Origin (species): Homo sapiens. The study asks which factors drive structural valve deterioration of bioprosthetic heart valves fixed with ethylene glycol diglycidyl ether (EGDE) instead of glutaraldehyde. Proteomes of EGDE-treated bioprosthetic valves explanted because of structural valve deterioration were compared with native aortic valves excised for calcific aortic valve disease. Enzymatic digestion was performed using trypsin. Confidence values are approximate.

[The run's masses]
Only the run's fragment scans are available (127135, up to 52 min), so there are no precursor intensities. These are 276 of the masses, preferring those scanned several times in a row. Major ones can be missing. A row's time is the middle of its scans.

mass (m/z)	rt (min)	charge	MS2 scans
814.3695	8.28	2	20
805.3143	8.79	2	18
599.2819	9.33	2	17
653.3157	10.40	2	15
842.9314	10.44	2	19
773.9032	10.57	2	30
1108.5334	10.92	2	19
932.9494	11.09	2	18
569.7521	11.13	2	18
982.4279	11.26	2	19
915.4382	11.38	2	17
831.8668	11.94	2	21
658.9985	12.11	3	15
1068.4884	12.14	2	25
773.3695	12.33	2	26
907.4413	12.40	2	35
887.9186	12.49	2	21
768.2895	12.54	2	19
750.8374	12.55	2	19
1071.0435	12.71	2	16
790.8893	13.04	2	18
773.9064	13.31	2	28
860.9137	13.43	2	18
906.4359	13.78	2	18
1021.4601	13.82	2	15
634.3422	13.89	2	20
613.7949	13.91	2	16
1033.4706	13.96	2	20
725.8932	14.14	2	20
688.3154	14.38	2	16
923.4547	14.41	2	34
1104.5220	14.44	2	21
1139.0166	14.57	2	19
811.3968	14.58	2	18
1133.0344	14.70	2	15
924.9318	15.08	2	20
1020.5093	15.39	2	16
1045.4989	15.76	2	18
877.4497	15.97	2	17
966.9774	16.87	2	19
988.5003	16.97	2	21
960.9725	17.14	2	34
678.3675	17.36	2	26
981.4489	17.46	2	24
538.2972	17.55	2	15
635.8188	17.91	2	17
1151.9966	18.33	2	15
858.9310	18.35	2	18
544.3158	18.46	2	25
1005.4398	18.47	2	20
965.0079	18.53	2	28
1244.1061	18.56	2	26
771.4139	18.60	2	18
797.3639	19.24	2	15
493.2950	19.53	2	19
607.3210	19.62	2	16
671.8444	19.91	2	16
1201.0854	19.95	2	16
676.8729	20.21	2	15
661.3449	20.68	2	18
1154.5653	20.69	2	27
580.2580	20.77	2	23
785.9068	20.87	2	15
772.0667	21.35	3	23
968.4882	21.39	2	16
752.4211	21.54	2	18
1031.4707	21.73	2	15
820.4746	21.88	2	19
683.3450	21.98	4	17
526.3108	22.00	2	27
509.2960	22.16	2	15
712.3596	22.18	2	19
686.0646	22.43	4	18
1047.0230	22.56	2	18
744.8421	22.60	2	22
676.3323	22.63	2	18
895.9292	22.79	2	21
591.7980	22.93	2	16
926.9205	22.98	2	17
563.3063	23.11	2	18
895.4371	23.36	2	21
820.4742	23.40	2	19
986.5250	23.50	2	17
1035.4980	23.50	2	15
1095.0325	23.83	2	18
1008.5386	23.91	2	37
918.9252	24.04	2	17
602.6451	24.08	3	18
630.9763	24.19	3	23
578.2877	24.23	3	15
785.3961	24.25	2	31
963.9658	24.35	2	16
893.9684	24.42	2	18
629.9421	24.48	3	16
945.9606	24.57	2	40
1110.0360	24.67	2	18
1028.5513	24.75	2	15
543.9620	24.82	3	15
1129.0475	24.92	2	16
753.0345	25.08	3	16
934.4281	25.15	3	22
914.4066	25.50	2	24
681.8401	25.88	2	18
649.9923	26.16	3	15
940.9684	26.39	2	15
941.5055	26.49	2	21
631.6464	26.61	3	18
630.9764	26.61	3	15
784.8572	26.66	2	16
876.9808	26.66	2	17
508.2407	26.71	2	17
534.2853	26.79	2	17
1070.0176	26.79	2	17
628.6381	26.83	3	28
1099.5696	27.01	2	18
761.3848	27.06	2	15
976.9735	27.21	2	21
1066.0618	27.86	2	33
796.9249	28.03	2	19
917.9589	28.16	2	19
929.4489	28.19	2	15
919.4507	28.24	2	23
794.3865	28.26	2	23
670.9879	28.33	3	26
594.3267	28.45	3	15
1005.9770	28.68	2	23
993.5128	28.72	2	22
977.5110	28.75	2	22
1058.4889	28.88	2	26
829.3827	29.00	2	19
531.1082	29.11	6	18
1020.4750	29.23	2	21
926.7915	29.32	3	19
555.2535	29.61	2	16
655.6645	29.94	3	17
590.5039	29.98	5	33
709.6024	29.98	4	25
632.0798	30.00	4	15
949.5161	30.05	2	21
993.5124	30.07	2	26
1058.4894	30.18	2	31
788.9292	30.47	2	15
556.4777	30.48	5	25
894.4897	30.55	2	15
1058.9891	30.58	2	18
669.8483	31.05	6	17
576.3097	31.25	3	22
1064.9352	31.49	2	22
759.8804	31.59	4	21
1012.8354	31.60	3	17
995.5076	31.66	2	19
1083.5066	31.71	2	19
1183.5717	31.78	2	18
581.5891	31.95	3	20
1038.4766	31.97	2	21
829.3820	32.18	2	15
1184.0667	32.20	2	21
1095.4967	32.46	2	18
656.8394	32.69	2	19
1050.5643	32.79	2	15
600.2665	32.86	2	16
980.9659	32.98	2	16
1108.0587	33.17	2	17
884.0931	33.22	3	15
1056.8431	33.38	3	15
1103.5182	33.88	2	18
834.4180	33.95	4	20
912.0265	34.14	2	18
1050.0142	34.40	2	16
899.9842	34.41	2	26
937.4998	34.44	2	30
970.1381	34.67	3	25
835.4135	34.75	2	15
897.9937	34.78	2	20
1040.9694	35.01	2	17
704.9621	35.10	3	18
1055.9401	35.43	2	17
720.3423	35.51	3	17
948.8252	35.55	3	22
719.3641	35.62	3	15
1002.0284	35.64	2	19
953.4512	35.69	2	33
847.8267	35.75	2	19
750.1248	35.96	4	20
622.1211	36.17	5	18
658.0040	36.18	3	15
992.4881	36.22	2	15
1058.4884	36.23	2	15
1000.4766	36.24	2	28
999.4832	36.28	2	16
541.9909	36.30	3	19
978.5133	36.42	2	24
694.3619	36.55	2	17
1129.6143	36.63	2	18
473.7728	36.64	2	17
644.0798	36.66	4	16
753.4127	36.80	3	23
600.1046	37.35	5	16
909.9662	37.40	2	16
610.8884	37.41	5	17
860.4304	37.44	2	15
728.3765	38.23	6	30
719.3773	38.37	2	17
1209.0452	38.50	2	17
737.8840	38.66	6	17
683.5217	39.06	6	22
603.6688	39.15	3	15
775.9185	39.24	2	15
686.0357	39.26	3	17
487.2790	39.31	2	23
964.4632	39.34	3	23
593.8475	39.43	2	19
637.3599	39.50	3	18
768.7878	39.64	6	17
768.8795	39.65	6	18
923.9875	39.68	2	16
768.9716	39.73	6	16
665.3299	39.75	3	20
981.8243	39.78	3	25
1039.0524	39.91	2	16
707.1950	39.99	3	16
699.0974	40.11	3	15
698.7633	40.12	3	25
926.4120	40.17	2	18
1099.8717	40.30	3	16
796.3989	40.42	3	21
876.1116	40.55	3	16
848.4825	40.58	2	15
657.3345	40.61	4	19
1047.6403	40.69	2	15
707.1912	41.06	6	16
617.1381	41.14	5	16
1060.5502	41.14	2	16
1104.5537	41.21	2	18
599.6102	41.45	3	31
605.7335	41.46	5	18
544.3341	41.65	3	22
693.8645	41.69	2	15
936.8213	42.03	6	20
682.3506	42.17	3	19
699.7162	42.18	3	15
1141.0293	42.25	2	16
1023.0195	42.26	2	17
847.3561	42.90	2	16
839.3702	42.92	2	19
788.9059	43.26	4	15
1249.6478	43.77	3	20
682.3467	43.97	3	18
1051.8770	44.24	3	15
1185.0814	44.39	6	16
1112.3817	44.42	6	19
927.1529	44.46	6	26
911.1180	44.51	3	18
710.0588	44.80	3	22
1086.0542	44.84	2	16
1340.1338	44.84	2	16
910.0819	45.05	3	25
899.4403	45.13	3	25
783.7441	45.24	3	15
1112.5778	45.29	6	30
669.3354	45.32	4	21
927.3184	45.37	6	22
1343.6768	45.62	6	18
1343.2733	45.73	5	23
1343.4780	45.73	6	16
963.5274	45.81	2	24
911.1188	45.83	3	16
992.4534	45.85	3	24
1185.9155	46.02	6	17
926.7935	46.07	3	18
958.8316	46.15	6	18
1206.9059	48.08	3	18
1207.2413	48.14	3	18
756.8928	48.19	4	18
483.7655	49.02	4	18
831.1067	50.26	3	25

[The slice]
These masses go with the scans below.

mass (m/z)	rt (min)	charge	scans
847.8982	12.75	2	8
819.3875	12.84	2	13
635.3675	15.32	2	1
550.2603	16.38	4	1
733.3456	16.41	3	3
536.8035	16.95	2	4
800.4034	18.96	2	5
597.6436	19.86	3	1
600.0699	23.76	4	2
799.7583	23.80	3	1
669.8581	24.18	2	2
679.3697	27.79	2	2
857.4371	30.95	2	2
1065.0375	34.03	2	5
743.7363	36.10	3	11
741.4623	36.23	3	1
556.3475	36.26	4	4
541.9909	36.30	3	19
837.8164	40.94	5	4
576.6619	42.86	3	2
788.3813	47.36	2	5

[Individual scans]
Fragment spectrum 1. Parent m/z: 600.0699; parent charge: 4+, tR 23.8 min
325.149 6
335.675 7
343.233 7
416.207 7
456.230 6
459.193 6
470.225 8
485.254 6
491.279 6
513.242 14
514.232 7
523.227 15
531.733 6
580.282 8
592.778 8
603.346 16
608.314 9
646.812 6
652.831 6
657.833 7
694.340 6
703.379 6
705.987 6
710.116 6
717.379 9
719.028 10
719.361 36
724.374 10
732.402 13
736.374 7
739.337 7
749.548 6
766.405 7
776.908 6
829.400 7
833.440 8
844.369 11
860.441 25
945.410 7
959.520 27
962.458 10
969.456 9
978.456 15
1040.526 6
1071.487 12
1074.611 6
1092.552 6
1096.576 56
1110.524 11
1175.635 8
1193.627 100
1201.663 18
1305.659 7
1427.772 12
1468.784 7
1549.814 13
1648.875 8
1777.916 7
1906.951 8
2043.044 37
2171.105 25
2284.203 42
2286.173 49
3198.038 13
Matches:
1. ILGAHQEVNLEPHVQEIEVSR (secure)
Interpreted peaks:
| m/z | ion |
|---|---|
| 603.35 | y5 |
| 652.83 | y11-H2O²⁺ |
| 724.37 | y19³⁺ |
| 732.40 | y6 |
| 766.41 | y13-H2O²⁺ |
| 833.44 | b15²⁺ |
| 860.44 | y7 |
| 959.52 | y8 |
| 1096.58 | y9 |
| 1175.64 | y10-H2O |
| 1193.63 | y10 |
| 1305.66 | y11-NH3 |
| 1549.81 | y13 |
| 1648.88 | y14 |
| 1777.92 | y15 |
| 2043.04 | y17 |
| 2171.11 | y19 |
| 2284.20 | y20 |

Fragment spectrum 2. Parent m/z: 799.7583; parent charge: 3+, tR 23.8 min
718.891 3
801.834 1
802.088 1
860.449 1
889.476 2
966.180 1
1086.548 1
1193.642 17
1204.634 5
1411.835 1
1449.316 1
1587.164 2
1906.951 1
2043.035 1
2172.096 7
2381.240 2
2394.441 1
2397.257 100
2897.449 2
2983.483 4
The same neutral mass as scan 1, in a different charge state and at about the same time. Shared peaks include that scan's y7, y10 and y17.
Matches:
1. ILGAHQEVNLEPHVQEIEVSR (uncertain)
Interpreted peaks:
| m/z | ion |
|---|---|
| 860.45 | y7 |
| 1193.64 | y10 |
| 1204.63 | b11 |
| 2043.04 | y17 |
| 2397.26 | precursor |

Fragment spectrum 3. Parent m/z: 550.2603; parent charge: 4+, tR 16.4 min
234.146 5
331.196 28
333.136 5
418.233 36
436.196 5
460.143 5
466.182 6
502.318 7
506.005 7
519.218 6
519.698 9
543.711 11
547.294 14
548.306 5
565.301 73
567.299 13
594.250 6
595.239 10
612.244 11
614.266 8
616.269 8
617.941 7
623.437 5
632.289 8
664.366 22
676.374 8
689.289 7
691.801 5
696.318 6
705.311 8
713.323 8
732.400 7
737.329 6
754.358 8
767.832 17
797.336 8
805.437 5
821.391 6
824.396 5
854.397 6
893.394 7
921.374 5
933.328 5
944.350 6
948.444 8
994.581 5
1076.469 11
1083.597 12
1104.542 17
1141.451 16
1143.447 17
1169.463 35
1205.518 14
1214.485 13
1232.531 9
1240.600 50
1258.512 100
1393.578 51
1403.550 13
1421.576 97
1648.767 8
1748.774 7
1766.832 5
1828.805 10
Matches:
1. SEEHEEAHHTAYLVFSPSK (secure)
Interpreted peaks:
| m/z | ion |
|---|---|
| 234.15 | y2 |
| 331.20 | y3 |
| 418.23 | y4 |
| 466.18 | b8-H2O²⁺ |
| 543.71 | b9²⁺ |
| 547.29 | y5-H2O |
| 565.30 | y5 |
| 594.25 | b10²⁺ |
| 664.37 | y6 |
| 767.83 | b13²⁺ |
| 1169.46 | b10-H2O |
| 1258.51 | b11 |
| 1393.58 | a12 |
| 1403.55 | b12-H2O |
| 1421.58 | b12 |

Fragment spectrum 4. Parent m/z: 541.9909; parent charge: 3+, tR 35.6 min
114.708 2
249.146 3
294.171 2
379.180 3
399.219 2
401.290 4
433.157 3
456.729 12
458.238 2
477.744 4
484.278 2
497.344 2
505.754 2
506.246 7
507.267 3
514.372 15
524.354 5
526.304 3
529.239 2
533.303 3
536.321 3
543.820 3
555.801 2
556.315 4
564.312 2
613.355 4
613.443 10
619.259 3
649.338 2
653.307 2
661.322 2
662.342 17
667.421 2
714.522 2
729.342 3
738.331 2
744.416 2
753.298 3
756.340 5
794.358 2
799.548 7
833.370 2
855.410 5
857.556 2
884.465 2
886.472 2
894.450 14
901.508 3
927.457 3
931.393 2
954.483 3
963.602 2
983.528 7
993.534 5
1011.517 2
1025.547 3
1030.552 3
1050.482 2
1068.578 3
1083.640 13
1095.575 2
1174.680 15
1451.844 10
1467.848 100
Matches:
1. DLNRRLQDVLLLR (outside chance)
Interpreted peaks:
| m/z | ion |
|---|---|
| 401.29 | y3 |
| 497.34 | y4-NH3 |
| 514.37 | y4 |
| 536.32 | precursor-NH3³⁺ |
| 555.80 | b9²⁺ |
| 613.44 | y5 |
| 993.53 | b8-H2O |
| 1011.52 | b8 |

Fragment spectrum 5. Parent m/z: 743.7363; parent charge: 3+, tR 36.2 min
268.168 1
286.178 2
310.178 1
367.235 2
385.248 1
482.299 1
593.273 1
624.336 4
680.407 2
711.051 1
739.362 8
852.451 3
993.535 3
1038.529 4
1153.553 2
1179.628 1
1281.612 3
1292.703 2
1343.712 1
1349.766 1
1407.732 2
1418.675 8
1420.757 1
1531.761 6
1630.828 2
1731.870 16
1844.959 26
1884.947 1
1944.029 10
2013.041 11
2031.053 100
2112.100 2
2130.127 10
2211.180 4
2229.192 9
Matches:
1. VVSVLTVLHQDWLN[Deamidated]GKEYK (secure)
Interpreted peaks:
| m/z | ion |
|---|---|
| 268.17 | b3-H2O |
| 286.18 | b3 |
| 310.18 | y2 |
| 367.24 | b4-H2O |
| 385.25 | b4 |
| 624.34 | y5 |
| 739.36 | y6 |
| 852.45 | y7 |
| 1038.53 | y8 |
| 1153.55 | y9 |
| 1281.61 | y10 |
| 1418.68 | y11 |
| 1531.76 | y12 |
| 1630.83 | y13 |
| 1731.87 | y14 |
| 1844.96 | y15 |
| 1944.03 | y16 |
| 2013.04 | y17-H2O |
| 2031.05 | y17 |
| 2112.10 | y18-H2O |
| 2130.13 | y18 |
| 2229.19 | precursor |

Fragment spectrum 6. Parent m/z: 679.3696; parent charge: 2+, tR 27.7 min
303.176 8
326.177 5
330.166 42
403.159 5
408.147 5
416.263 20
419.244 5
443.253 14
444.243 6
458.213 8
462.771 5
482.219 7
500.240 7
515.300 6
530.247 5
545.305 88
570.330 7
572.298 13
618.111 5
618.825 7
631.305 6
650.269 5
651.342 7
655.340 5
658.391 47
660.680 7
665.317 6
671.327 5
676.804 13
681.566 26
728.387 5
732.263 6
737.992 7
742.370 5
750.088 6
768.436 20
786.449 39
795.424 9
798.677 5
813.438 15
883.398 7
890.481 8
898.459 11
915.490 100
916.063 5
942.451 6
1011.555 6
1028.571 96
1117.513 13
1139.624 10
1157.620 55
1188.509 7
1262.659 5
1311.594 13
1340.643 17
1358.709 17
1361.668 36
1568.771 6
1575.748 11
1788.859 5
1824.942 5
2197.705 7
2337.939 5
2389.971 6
Matches:
1. SLEIEQLELQR (secure)
Interpreted peaks:
| m/z | ion |
|---|---|
| 303.18 | y2 |
| 330.17 | b3 |
| 416.26 | y3 |
| 443.25 | b4 |
| 500.24 | internal EIEQ |
| 545.31 | y4 |
| 572.30 | b5 |
| 658.39 | y5 |
| 768.44 | y6-H2O |
| 786.45 | y6 |
| 795.42 | b7-H2O |
| 813.44 | b7 |
| 898.46 | y7-NH3 |
| 915.49 | y7 |
| 1011.56 | y8-NH3 |
| 1028.57 | y8 |
| 1139.62 | y9-H2O |
| 1157.62 | y9 |

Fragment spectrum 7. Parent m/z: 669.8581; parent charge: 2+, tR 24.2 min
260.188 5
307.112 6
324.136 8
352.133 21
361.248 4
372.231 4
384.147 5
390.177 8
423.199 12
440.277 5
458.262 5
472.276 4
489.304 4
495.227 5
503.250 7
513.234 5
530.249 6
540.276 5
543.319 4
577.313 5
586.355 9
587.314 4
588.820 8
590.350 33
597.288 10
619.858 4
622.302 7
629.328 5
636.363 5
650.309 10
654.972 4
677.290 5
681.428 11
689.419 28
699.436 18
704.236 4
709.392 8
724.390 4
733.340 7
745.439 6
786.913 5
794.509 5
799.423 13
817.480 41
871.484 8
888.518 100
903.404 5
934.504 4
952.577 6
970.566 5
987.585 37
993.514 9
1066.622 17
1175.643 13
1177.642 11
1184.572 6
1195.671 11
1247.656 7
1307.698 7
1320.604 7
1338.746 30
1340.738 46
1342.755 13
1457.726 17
Matches:
1. YGMVAQVTQTLK (secure)
Interpreted peaks:
| m/z | ion |
|---|---|
| 324.14 | a3 |
| 352.13 | b3 |
| 361.25 | y3 |
| 472.28 | y4-NH3 |
| 489.30 | y4 |
| 590.35 | y5 |
| 689.42 | y6 |
| 817.48 | y7 |
| 871.48 | y8-NH3 |
| 888.52 | y8 |
| 970.57 | y9-NH3 |
| 987.59 | y9 |
| 1175.64 | y11 |

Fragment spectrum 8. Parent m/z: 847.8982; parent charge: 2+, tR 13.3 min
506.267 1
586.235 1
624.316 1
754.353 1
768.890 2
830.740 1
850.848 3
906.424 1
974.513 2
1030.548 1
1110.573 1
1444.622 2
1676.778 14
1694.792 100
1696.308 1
Matches:
1. [Carbamidomethyl]-ESSSHHPGIAEFPSR (outside chance)
2. E[Carbamidomethyl]SSSHHPGIAEFPSR (outside chance)
Too few site-determining ions to place the modification firmly.
Interpreted peaks for the leading candidate:
| m/z | ion |
|---|---|
| 506.27 | y4 |
| 624.32 | y11²⁺ |
| 1110.57 | y10 |
| 1694.79 | precursor |

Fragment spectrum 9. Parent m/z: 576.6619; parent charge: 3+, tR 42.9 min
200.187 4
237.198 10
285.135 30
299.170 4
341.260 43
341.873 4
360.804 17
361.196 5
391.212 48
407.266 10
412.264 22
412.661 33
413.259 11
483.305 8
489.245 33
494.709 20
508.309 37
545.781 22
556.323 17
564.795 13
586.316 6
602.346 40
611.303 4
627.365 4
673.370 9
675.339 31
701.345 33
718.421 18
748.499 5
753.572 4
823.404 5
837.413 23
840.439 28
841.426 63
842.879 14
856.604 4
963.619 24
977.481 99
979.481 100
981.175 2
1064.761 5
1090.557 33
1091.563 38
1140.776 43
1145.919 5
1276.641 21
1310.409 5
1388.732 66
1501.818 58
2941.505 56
Matches:
1. LLLLNAIHFQGFWR (uncertain)
Interpreted peaks:
| m/z | ion |
|---|---|
| 361.20 | y2 |
| 489.25 | y7²⁺ |
| 545.78 | y8²⁺ |
| 602.35 | b11-NH3²⁺ |
| 823.40 | y6-NH3 |
| 977.48 | y7 |
| 1090.56 | y8 |
| 1091.56 | y8+i |
| 1388.73 | y11 |
| 1501.82 | y12 |

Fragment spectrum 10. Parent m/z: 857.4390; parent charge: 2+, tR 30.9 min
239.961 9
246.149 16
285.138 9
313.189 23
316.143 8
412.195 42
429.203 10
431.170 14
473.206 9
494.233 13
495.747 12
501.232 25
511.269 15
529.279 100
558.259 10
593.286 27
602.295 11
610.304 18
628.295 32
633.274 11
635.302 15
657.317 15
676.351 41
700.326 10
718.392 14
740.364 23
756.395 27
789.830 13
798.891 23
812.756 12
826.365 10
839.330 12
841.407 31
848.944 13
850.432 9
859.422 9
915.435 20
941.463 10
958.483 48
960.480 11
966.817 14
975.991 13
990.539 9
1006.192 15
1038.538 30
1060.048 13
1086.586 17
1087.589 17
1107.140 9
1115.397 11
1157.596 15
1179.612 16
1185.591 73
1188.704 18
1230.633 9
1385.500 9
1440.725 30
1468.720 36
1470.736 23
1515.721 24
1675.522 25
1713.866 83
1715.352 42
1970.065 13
Matches:
1. VVGGEDAKPGQFPWQV (secure)
Interpreted peaks:
| m/z | ion |
|---|---|
| 246.15 | y2 |
| 313.19 | b4 |
| 511.27 | y4-H2O |
| 529.28 | y4 |
| 628.30 | b7 |
| 676.35 | y5 |
| 756.40 | b8 |
| 798.89 | b15²⁺ |
| 941.46 | y8-NH3 |
| 958.48 | y8 |
| 1038.54 | b11 |
| 1086.59 | y9 |
| 1087.59 | y9+i |
| 1157.60 | y10 |
| 1185.59 | b12 |
| 1440.73 | a14 |
| 1468.72 | b14 |
| 1515.72 | y14 |
| 1713.87 | precursor |

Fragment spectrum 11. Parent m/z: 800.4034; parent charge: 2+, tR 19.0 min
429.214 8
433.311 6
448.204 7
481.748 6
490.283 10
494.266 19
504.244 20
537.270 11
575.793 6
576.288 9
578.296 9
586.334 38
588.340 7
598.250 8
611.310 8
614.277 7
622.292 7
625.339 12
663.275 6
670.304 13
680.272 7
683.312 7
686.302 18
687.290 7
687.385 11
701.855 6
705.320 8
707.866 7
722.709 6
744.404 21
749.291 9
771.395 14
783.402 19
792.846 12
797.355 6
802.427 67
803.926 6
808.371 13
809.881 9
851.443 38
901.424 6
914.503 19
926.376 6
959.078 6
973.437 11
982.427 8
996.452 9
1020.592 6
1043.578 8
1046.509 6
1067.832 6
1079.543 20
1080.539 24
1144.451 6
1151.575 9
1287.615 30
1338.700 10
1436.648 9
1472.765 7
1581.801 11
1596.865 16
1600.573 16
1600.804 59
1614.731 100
Matches:
1. AQLDEELGGTPVQSR (probable)
Interpreted peaks:
| m/z | ion |
|---|---|
| 578.30 | y11-NH3²⁺ |
| 586.33 | y5 |
| 686.30 | b6 |
| 687.39 | y6 |
| 744.40 | y7 |
| 783.40 | y8-H2O |
| 914.50 | y9 |
| 996.45 | b10-H2O |
| 1287.62 | y12 |

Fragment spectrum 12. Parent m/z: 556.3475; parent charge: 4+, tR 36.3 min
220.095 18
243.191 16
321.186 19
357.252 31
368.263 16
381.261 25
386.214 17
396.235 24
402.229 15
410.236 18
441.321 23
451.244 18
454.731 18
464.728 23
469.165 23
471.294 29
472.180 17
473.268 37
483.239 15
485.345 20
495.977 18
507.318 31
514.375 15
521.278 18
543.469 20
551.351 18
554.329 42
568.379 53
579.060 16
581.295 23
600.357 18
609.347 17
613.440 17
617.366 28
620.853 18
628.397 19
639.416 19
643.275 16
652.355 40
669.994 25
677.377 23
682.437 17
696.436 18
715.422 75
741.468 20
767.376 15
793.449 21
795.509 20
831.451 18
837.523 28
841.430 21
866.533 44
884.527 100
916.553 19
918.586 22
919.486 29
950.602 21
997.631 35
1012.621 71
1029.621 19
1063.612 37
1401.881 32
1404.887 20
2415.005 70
Matches:
1. KLNLVATPLFLKPGIPYPIK (probable)
Interpreted peaks:
| m/z | ion |
|---|---|
| 357.25 | y3 |
| 471.29 | internal PLFL |
| 551.35 | b5-NH3 |
| 568.38 | b5 |
| 617.37 | y5 |
| 639.42 | b6 |
| 837.52 | b8 |
| 884.53 | y8 |
| 950.60 | b9 |
| 1012.62 | y9 |
| 1029.62 | b19-H2O²⁺ |

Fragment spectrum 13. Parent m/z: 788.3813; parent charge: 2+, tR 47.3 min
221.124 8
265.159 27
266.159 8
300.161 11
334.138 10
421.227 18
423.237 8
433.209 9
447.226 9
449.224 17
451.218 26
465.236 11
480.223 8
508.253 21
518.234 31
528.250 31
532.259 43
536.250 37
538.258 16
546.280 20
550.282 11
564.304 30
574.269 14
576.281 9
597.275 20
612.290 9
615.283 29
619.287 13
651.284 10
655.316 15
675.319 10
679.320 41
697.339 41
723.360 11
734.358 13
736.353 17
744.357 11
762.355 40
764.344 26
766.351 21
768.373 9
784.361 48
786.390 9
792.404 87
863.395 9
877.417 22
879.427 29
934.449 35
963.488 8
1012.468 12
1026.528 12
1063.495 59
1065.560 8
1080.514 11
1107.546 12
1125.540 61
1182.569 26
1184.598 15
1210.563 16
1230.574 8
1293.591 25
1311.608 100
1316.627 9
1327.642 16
Matches:
1. TFPGFFSPMLGEFV (secure)
Interpreted peaks:
| m/z | ion |
|---|---|
| 265.16 | y2 |
| 334.14 | internal GEF |
| 433.21 | y4-H2O |
| 447.23 | internal LGEF |
| 451.22 | y4 |
| 528.25 | internal PMLGE |
| 532.26 | b5-H2O |
| 536.25 | internal PGFFS |
| 564.30 | y5 |
| 675.32 | internal PMLGEF |
| 679.32 | b6-H2O |
| 697.34 | b6 |
| 766.35 | b7-H2O |
| 784.36 | b7 |
| 792.40 | y7 |
| 863.40 | b8-H2O |
| 879.43 | y8 |
| 1012.47 | b9 |
| 1107.55 | b10-H2O |
| 1125.54 | b10 |
| 1182.57 | b11 |
| 1230.57 | y11 |
| 1293.59 | b12-H2O |
| 1311.61 | b12 |
| 1327.64 | y12 |

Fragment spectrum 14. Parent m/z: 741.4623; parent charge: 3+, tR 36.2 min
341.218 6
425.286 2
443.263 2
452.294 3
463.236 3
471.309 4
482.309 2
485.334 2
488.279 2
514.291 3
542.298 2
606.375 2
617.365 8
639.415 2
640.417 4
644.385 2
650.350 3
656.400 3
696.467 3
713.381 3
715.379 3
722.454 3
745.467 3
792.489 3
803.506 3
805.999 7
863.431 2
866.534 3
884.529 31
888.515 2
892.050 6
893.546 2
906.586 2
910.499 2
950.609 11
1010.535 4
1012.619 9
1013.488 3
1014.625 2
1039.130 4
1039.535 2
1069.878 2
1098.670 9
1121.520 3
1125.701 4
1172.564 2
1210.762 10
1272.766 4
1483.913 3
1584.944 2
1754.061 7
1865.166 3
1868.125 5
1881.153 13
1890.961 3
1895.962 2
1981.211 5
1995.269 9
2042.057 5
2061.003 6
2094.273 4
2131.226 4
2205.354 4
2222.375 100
The same neutral mass as scan 12, at another charge and at about the same time. Shared peaks include that scan's b6, b9, y5, y8 and y9.
Matches:
1. KLNLVATPLFLKPGIPYPIK (probable)
Interpreted peaks:
| m/z | ion |
|---|---|
| 341.22 | internal LNL |
| 452.29 | b4-NH3 |
| 617.37 | y5 |
| 639.42 | b6 |
| 722.45 | b7-H2O |
| 792.49 | y14²⁺ |
| 803.51 | b15²⁺ |
| 884.53 | y8 |
| 950.61 | b9 |
| 1012.62 | y9 |
| 1039.13 | y19-NH3²⁺ |
| 1125.70 | y10 |
| 1210.76 | b11 |
| 1272.77 | y11 |
| 1754.06 | y16 |
| 1981.21 | y18 |
| 2094.27 | y19 |
| 2222.38 | precursor |

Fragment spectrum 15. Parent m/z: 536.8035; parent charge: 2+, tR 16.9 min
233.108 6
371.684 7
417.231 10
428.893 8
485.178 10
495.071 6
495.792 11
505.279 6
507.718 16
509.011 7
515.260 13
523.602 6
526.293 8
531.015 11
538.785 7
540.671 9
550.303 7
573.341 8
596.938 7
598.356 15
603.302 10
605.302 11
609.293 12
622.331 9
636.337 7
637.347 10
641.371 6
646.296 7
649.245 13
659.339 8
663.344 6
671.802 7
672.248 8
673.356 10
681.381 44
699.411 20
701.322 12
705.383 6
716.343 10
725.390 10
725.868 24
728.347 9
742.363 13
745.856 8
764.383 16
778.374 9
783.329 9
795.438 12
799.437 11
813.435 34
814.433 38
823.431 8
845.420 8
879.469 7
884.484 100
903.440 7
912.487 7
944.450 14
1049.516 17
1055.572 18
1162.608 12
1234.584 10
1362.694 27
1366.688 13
Matches:
1. KVADALTNAVA (secure)
Interpreted peaks:
| m/z | ion |
|---|---|
| 598.36 | b6 |
| 641.37 | y7-H2O |
| 681.38 | b7-H2O |
| 699.41 | b7 |
| 795.44 | b8-H2O |
| 813.44 | b8 |
| 845.42 | y9 |
| 884.48 | b9 |

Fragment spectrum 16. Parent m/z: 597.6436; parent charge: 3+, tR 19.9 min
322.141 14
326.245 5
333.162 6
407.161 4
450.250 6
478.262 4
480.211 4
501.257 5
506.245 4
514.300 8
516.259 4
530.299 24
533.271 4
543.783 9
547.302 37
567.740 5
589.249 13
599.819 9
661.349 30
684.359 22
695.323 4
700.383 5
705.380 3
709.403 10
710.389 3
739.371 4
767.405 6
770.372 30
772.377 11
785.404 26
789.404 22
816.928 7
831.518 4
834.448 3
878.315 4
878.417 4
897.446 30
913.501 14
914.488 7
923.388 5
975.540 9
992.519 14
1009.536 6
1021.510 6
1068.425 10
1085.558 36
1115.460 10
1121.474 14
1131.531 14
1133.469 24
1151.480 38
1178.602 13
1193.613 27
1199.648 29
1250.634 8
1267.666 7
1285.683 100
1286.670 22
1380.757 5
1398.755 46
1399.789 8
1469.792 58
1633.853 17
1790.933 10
Matches:
1. SAYALSLGDKTHPQFR (secure)
Interpreted peaks:
| m/z | ion |
|---|---|
| 322.14 | b3 |
| 450.25 | y3 |
| 506.25 | y8-NH3²⁺ |
| 547.30 | y4 |
| 599.82 | y10²⁺ |
| 684.36 | y5 |
| 767.41 | y6-H2O |
| 785.40 | y6 |
| 816.93 | y14²⁺ |
| 878.42 | b9 |
| 913.50 | y7 |
| 1085.56 | y9 |
| 1267.67 | y11-H2O |
| 1285.68 | y11 |
| 1380.76 | y12-H2O |
| 1398.76 | y12 |
| 1469.79 | y13 |
| 1790.93 | precursor |

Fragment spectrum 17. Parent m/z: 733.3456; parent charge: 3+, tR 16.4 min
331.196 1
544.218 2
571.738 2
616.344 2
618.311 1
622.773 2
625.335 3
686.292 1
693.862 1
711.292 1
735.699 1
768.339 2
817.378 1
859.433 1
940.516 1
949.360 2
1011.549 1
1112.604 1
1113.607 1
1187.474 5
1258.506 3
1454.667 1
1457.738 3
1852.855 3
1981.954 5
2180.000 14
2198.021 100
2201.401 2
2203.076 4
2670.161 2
Matches:
1. SEEHEEAHHTAYLVFSPSK (secure)
Interpreted peaks:
| m/z | ion |
|---|---|
| 331.20 | y3 |
| 625.34 | y11²⁺ |
| 693.86 | y12²⁺ |
| 711.29 | b12²⁺ |
| 817.38 | b14²⁺ |
| 940.52 | y8 |
| 949.36 | b8 |
| 1011.55 | y9 |
| 1112.60 | y10 |
| 1113.61 | y10+i |
| 1187.47 | b10 |
| 1258.51 | b11 |
| 1457.74 | y13 |
| 1981.95 | y17 |
| 2198.02 | precursor |

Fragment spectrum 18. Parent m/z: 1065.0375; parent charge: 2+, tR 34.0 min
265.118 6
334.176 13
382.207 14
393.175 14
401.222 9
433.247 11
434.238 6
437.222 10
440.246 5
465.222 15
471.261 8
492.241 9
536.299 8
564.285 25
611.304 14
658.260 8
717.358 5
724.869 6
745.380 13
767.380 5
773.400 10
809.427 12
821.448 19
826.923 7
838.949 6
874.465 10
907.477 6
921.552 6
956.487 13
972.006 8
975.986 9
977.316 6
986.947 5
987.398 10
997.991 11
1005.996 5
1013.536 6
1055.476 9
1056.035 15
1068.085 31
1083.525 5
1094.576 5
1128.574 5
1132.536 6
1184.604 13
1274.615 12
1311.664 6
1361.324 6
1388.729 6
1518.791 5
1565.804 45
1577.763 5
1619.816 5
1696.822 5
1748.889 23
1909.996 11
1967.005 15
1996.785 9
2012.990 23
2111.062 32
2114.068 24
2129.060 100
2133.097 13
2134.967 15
Matches:
1. YVAVMPPHIGDQPLTGAYTV (favoured)
Interpreted peaks:
| m/z | ion |
|---|---|
| 334.18 | b3 |
| 393.18 | internal TGAY |
| 401.22 | internal VAVM |
| 433.25 | b4 |
| 492.24 | y5-H2O |
| 564.29 | b5 |
| 611.30 | y6 |
| 821.45 | y8 |
| 997.99 | b19-NH3²⁺ |
| 1056.04 | precursor-H2O²⁺ |
| 1518.79 | b14 |
| 1565.80 | y15 |
| 1619.82 | b15 |
| 1696.82 | y16 |

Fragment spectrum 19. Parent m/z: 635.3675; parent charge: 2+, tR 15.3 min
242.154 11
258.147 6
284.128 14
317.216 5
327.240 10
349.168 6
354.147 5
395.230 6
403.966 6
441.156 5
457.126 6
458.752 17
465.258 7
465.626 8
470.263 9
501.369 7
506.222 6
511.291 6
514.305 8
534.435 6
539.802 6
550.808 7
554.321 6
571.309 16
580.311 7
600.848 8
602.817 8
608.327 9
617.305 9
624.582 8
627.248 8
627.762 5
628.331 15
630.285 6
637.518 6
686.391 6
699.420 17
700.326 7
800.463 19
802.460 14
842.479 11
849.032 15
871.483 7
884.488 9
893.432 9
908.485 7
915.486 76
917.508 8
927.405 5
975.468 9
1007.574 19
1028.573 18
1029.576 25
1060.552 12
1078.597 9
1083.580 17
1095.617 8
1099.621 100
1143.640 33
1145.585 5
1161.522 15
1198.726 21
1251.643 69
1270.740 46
Matches:
1. AVALDTKGPEIR (probable)
Interpreted peaks:
| m/z | ion |
|---|---|
| 242.15 | b3 |
| 284.13 | internal GPE |
| 470.26 | b5 |
| 514.31 | y4 |
| 539.80 | b11-NH3²⁺ |
| 571.31 | b6 |
| 699.42 | y6 |
| 800.46 | y7 |
| 915.49 | y8 |
| 1028.57 | y9 |
| 1078.60 | b11-NH3 |
| 1095.62 | b11 |
| 1099.62 | y10 |

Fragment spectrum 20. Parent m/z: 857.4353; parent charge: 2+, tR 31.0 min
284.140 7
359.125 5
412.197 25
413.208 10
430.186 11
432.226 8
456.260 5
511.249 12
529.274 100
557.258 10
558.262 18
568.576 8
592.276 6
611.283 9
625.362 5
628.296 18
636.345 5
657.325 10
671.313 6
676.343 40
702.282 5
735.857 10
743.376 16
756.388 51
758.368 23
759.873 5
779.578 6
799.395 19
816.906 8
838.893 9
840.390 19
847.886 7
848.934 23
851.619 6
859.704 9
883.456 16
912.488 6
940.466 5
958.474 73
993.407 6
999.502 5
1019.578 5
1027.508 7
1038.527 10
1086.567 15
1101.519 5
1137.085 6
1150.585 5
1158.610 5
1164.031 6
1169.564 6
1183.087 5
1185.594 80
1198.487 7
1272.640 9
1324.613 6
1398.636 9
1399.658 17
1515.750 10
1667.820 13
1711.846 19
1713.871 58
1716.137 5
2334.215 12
Same precursor as scan 10 and at about the same time. The peaks in common include that scan's b8, b11, b12, y4, y5, y8, y9 and y14.
Matches:
1. VVGGEDAKPGQFPWQV (secure)
Interpreted peaks:
| m/z | ion |
|---|---|
| 284.14 | internal PW |
| 412.20 | internal PWQ |
| 432.23 | y3 |
| 511.25 | b11-NH3²⁺ |
| 529.27 | y4 |
| 557.26 | b6 |
| 628.30 | b7 |
| 676.34 | y5 |
| 756.39 | b8 |
| 758.37 | y14²⁺ |
| 799.40 | y15-NH3²⁺ |
| 848.93 | precursor-NH3²⁺ |
| 958.47 | y8 |
| 1038.53 | b11 |
| 1086.57 | y9 |
| 1185.59 | b12 |
| 1272.64 | y11 |
| 1515.75 | y14 |
| 1713.87 | precursor |

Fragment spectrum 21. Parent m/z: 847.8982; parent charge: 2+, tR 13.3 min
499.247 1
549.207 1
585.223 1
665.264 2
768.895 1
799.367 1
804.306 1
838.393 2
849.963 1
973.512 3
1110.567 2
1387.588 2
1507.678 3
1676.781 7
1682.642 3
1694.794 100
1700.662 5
Matches:
1. ESSSH[Carbamidomethyl]HPGIAEFPSR (outside chance)
2. [Carbamidomethyl]-ESSSHHPGIAEFPSR (outside chance)
3. E[Carbamidomethyl]SSSHHPGIAEFPSR (outside chance)
Too few site-determining ions to place the modification firmly.
Interpreted peaks for the leading candidate:
| m/z | ion |
|---|---|
| 585.22 | b5 |
| 973.51 | y9 |
| 1110.57 | y10 |
| 1694.79 | precursor |

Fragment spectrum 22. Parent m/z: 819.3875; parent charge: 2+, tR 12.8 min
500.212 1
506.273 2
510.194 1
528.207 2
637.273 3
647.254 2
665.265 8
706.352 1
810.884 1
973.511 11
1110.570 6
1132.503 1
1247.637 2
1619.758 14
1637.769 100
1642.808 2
Matches:
1. ESSSHHPGIAEFPSR (probable)
Interpreted peaks:
| m/z | ion |
|---|---|
| 500.21 | a5 |
| 506.27 | y4 |
| 510.19 | b5-H2O |
| 528.21 | b5 |
| 637.27 | a6 |
| 647.25 | b6-H2O |
| 665.27 | b6 |
| 706.35 | y6 |
| 973.51 | y9 |
| 1110.57 | y10 |
| 1132.50 | b11 |
| 1247.64 | y11 |
| 1637.77 | precursor |

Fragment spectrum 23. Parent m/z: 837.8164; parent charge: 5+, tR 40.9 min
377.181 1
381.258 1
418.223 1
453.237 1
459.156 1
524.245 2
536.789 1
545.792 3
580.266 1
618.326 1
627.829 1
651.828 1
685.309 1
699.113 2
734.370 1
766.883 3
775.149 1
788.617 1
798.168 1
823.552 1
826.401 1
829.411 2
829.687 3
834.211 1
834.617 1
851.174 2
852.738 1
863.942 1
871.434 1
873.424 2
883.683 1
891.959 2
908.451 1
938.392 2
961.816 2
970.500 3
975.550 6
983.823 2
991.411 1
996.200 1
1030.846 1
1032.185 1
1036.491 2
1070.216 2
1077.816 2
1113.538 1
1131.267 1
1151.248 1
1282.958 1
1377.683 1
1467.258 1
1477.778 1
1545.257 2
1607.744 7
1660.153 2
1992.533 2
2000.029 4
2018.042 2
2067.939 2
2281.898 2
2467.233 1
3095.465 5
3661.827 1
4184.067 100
Matches:
1. RNPQTHLKDPDMVWDFWSLRPESLHQVSFLFSDR as its M+1 isotope (uncertain)
2. RNPQTHLKDPDMVWDFWSLRPESLHQ[Deamidated]VSFLFSDR (outside chance)
3. RNPQTHLKDPDMVWDFWSLR[Deamidated]PESLHQVSFLFSDR (outside chance)
Interpreted peaks for the leading candidate:
| m/z | ion |
|---|---|
| 377.18 | y3 |
| 524.25 | y4 |
| 536.79 | b9-H2O²⁺ |
| 545.79 | b9²⁺ |
| 651.83 | b11²⁺ |
| 734.37 | b6 |
| 766.88 | b13²⁺ |
| 834.21 | precursor-NH3⁵⁺ |
| 871.43 | y7 |
| 970.50 | y8 |
| 975.55 | b8 |
| 983.82 | b24³⁺ |
| 1032.19 | y25³⁺ |
| 2000.03 | y17-H2O |
| 2018.04 | y17 |
| 4184.07 | precursor |

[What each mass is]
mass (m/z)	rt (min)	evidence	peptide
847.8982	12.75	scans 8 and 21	[Carbamidomethyl]-ESSSHHPGIAEFPSR (only a guess)
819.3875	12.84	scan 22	ESSSHHPGIAEFPSR
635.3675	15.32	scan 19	AVALDTKGPEIR
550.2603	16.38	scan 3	SEEHEEAHHTAYLVFSPSK
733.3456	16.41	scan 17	SEEHEEAHHTAYLVFSPSK
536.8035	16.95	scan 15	KVADALTNAVA
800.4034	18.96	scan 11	AQLDEELGGTPVQSR
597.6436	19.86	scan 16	SAYALSLGDKTHPQFR
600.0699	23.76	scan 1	ILGAHQEVNLEPHVQEIEVSR
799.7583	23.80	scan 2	ILGAHQEVNLEPHVQEIEVSR (uncertain)
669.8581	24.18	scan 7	YGMVAQVTQTLK
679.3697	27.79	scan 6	SLEIEQLELQR
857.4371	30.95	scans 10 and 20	VVGGEDAKPGQFPWQV
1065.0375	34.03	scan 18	YVAVMPPHIGDQPLTGAYTV (uncertain)
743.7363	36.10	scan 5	VVSVLTVLHQDWLN[Deamidated]GKEYK
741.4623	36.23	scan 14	KLNLVATPLFLKPGIPYPIK
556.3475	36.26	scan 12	KLNLVATPLFLKPGIPYPIK
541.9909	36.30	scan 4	DLNRRLQDVLLLR (only a guess)
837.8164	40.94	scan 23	RNPQTHLKDPDMVWDFWSLRPESLHQVSFLFSDR as its M+1 isotope (uncertain)
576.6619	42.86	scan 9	LLLLNAIHFQGFWR (uncertain)
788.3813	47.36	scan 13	TFPGFFSPMLGEFV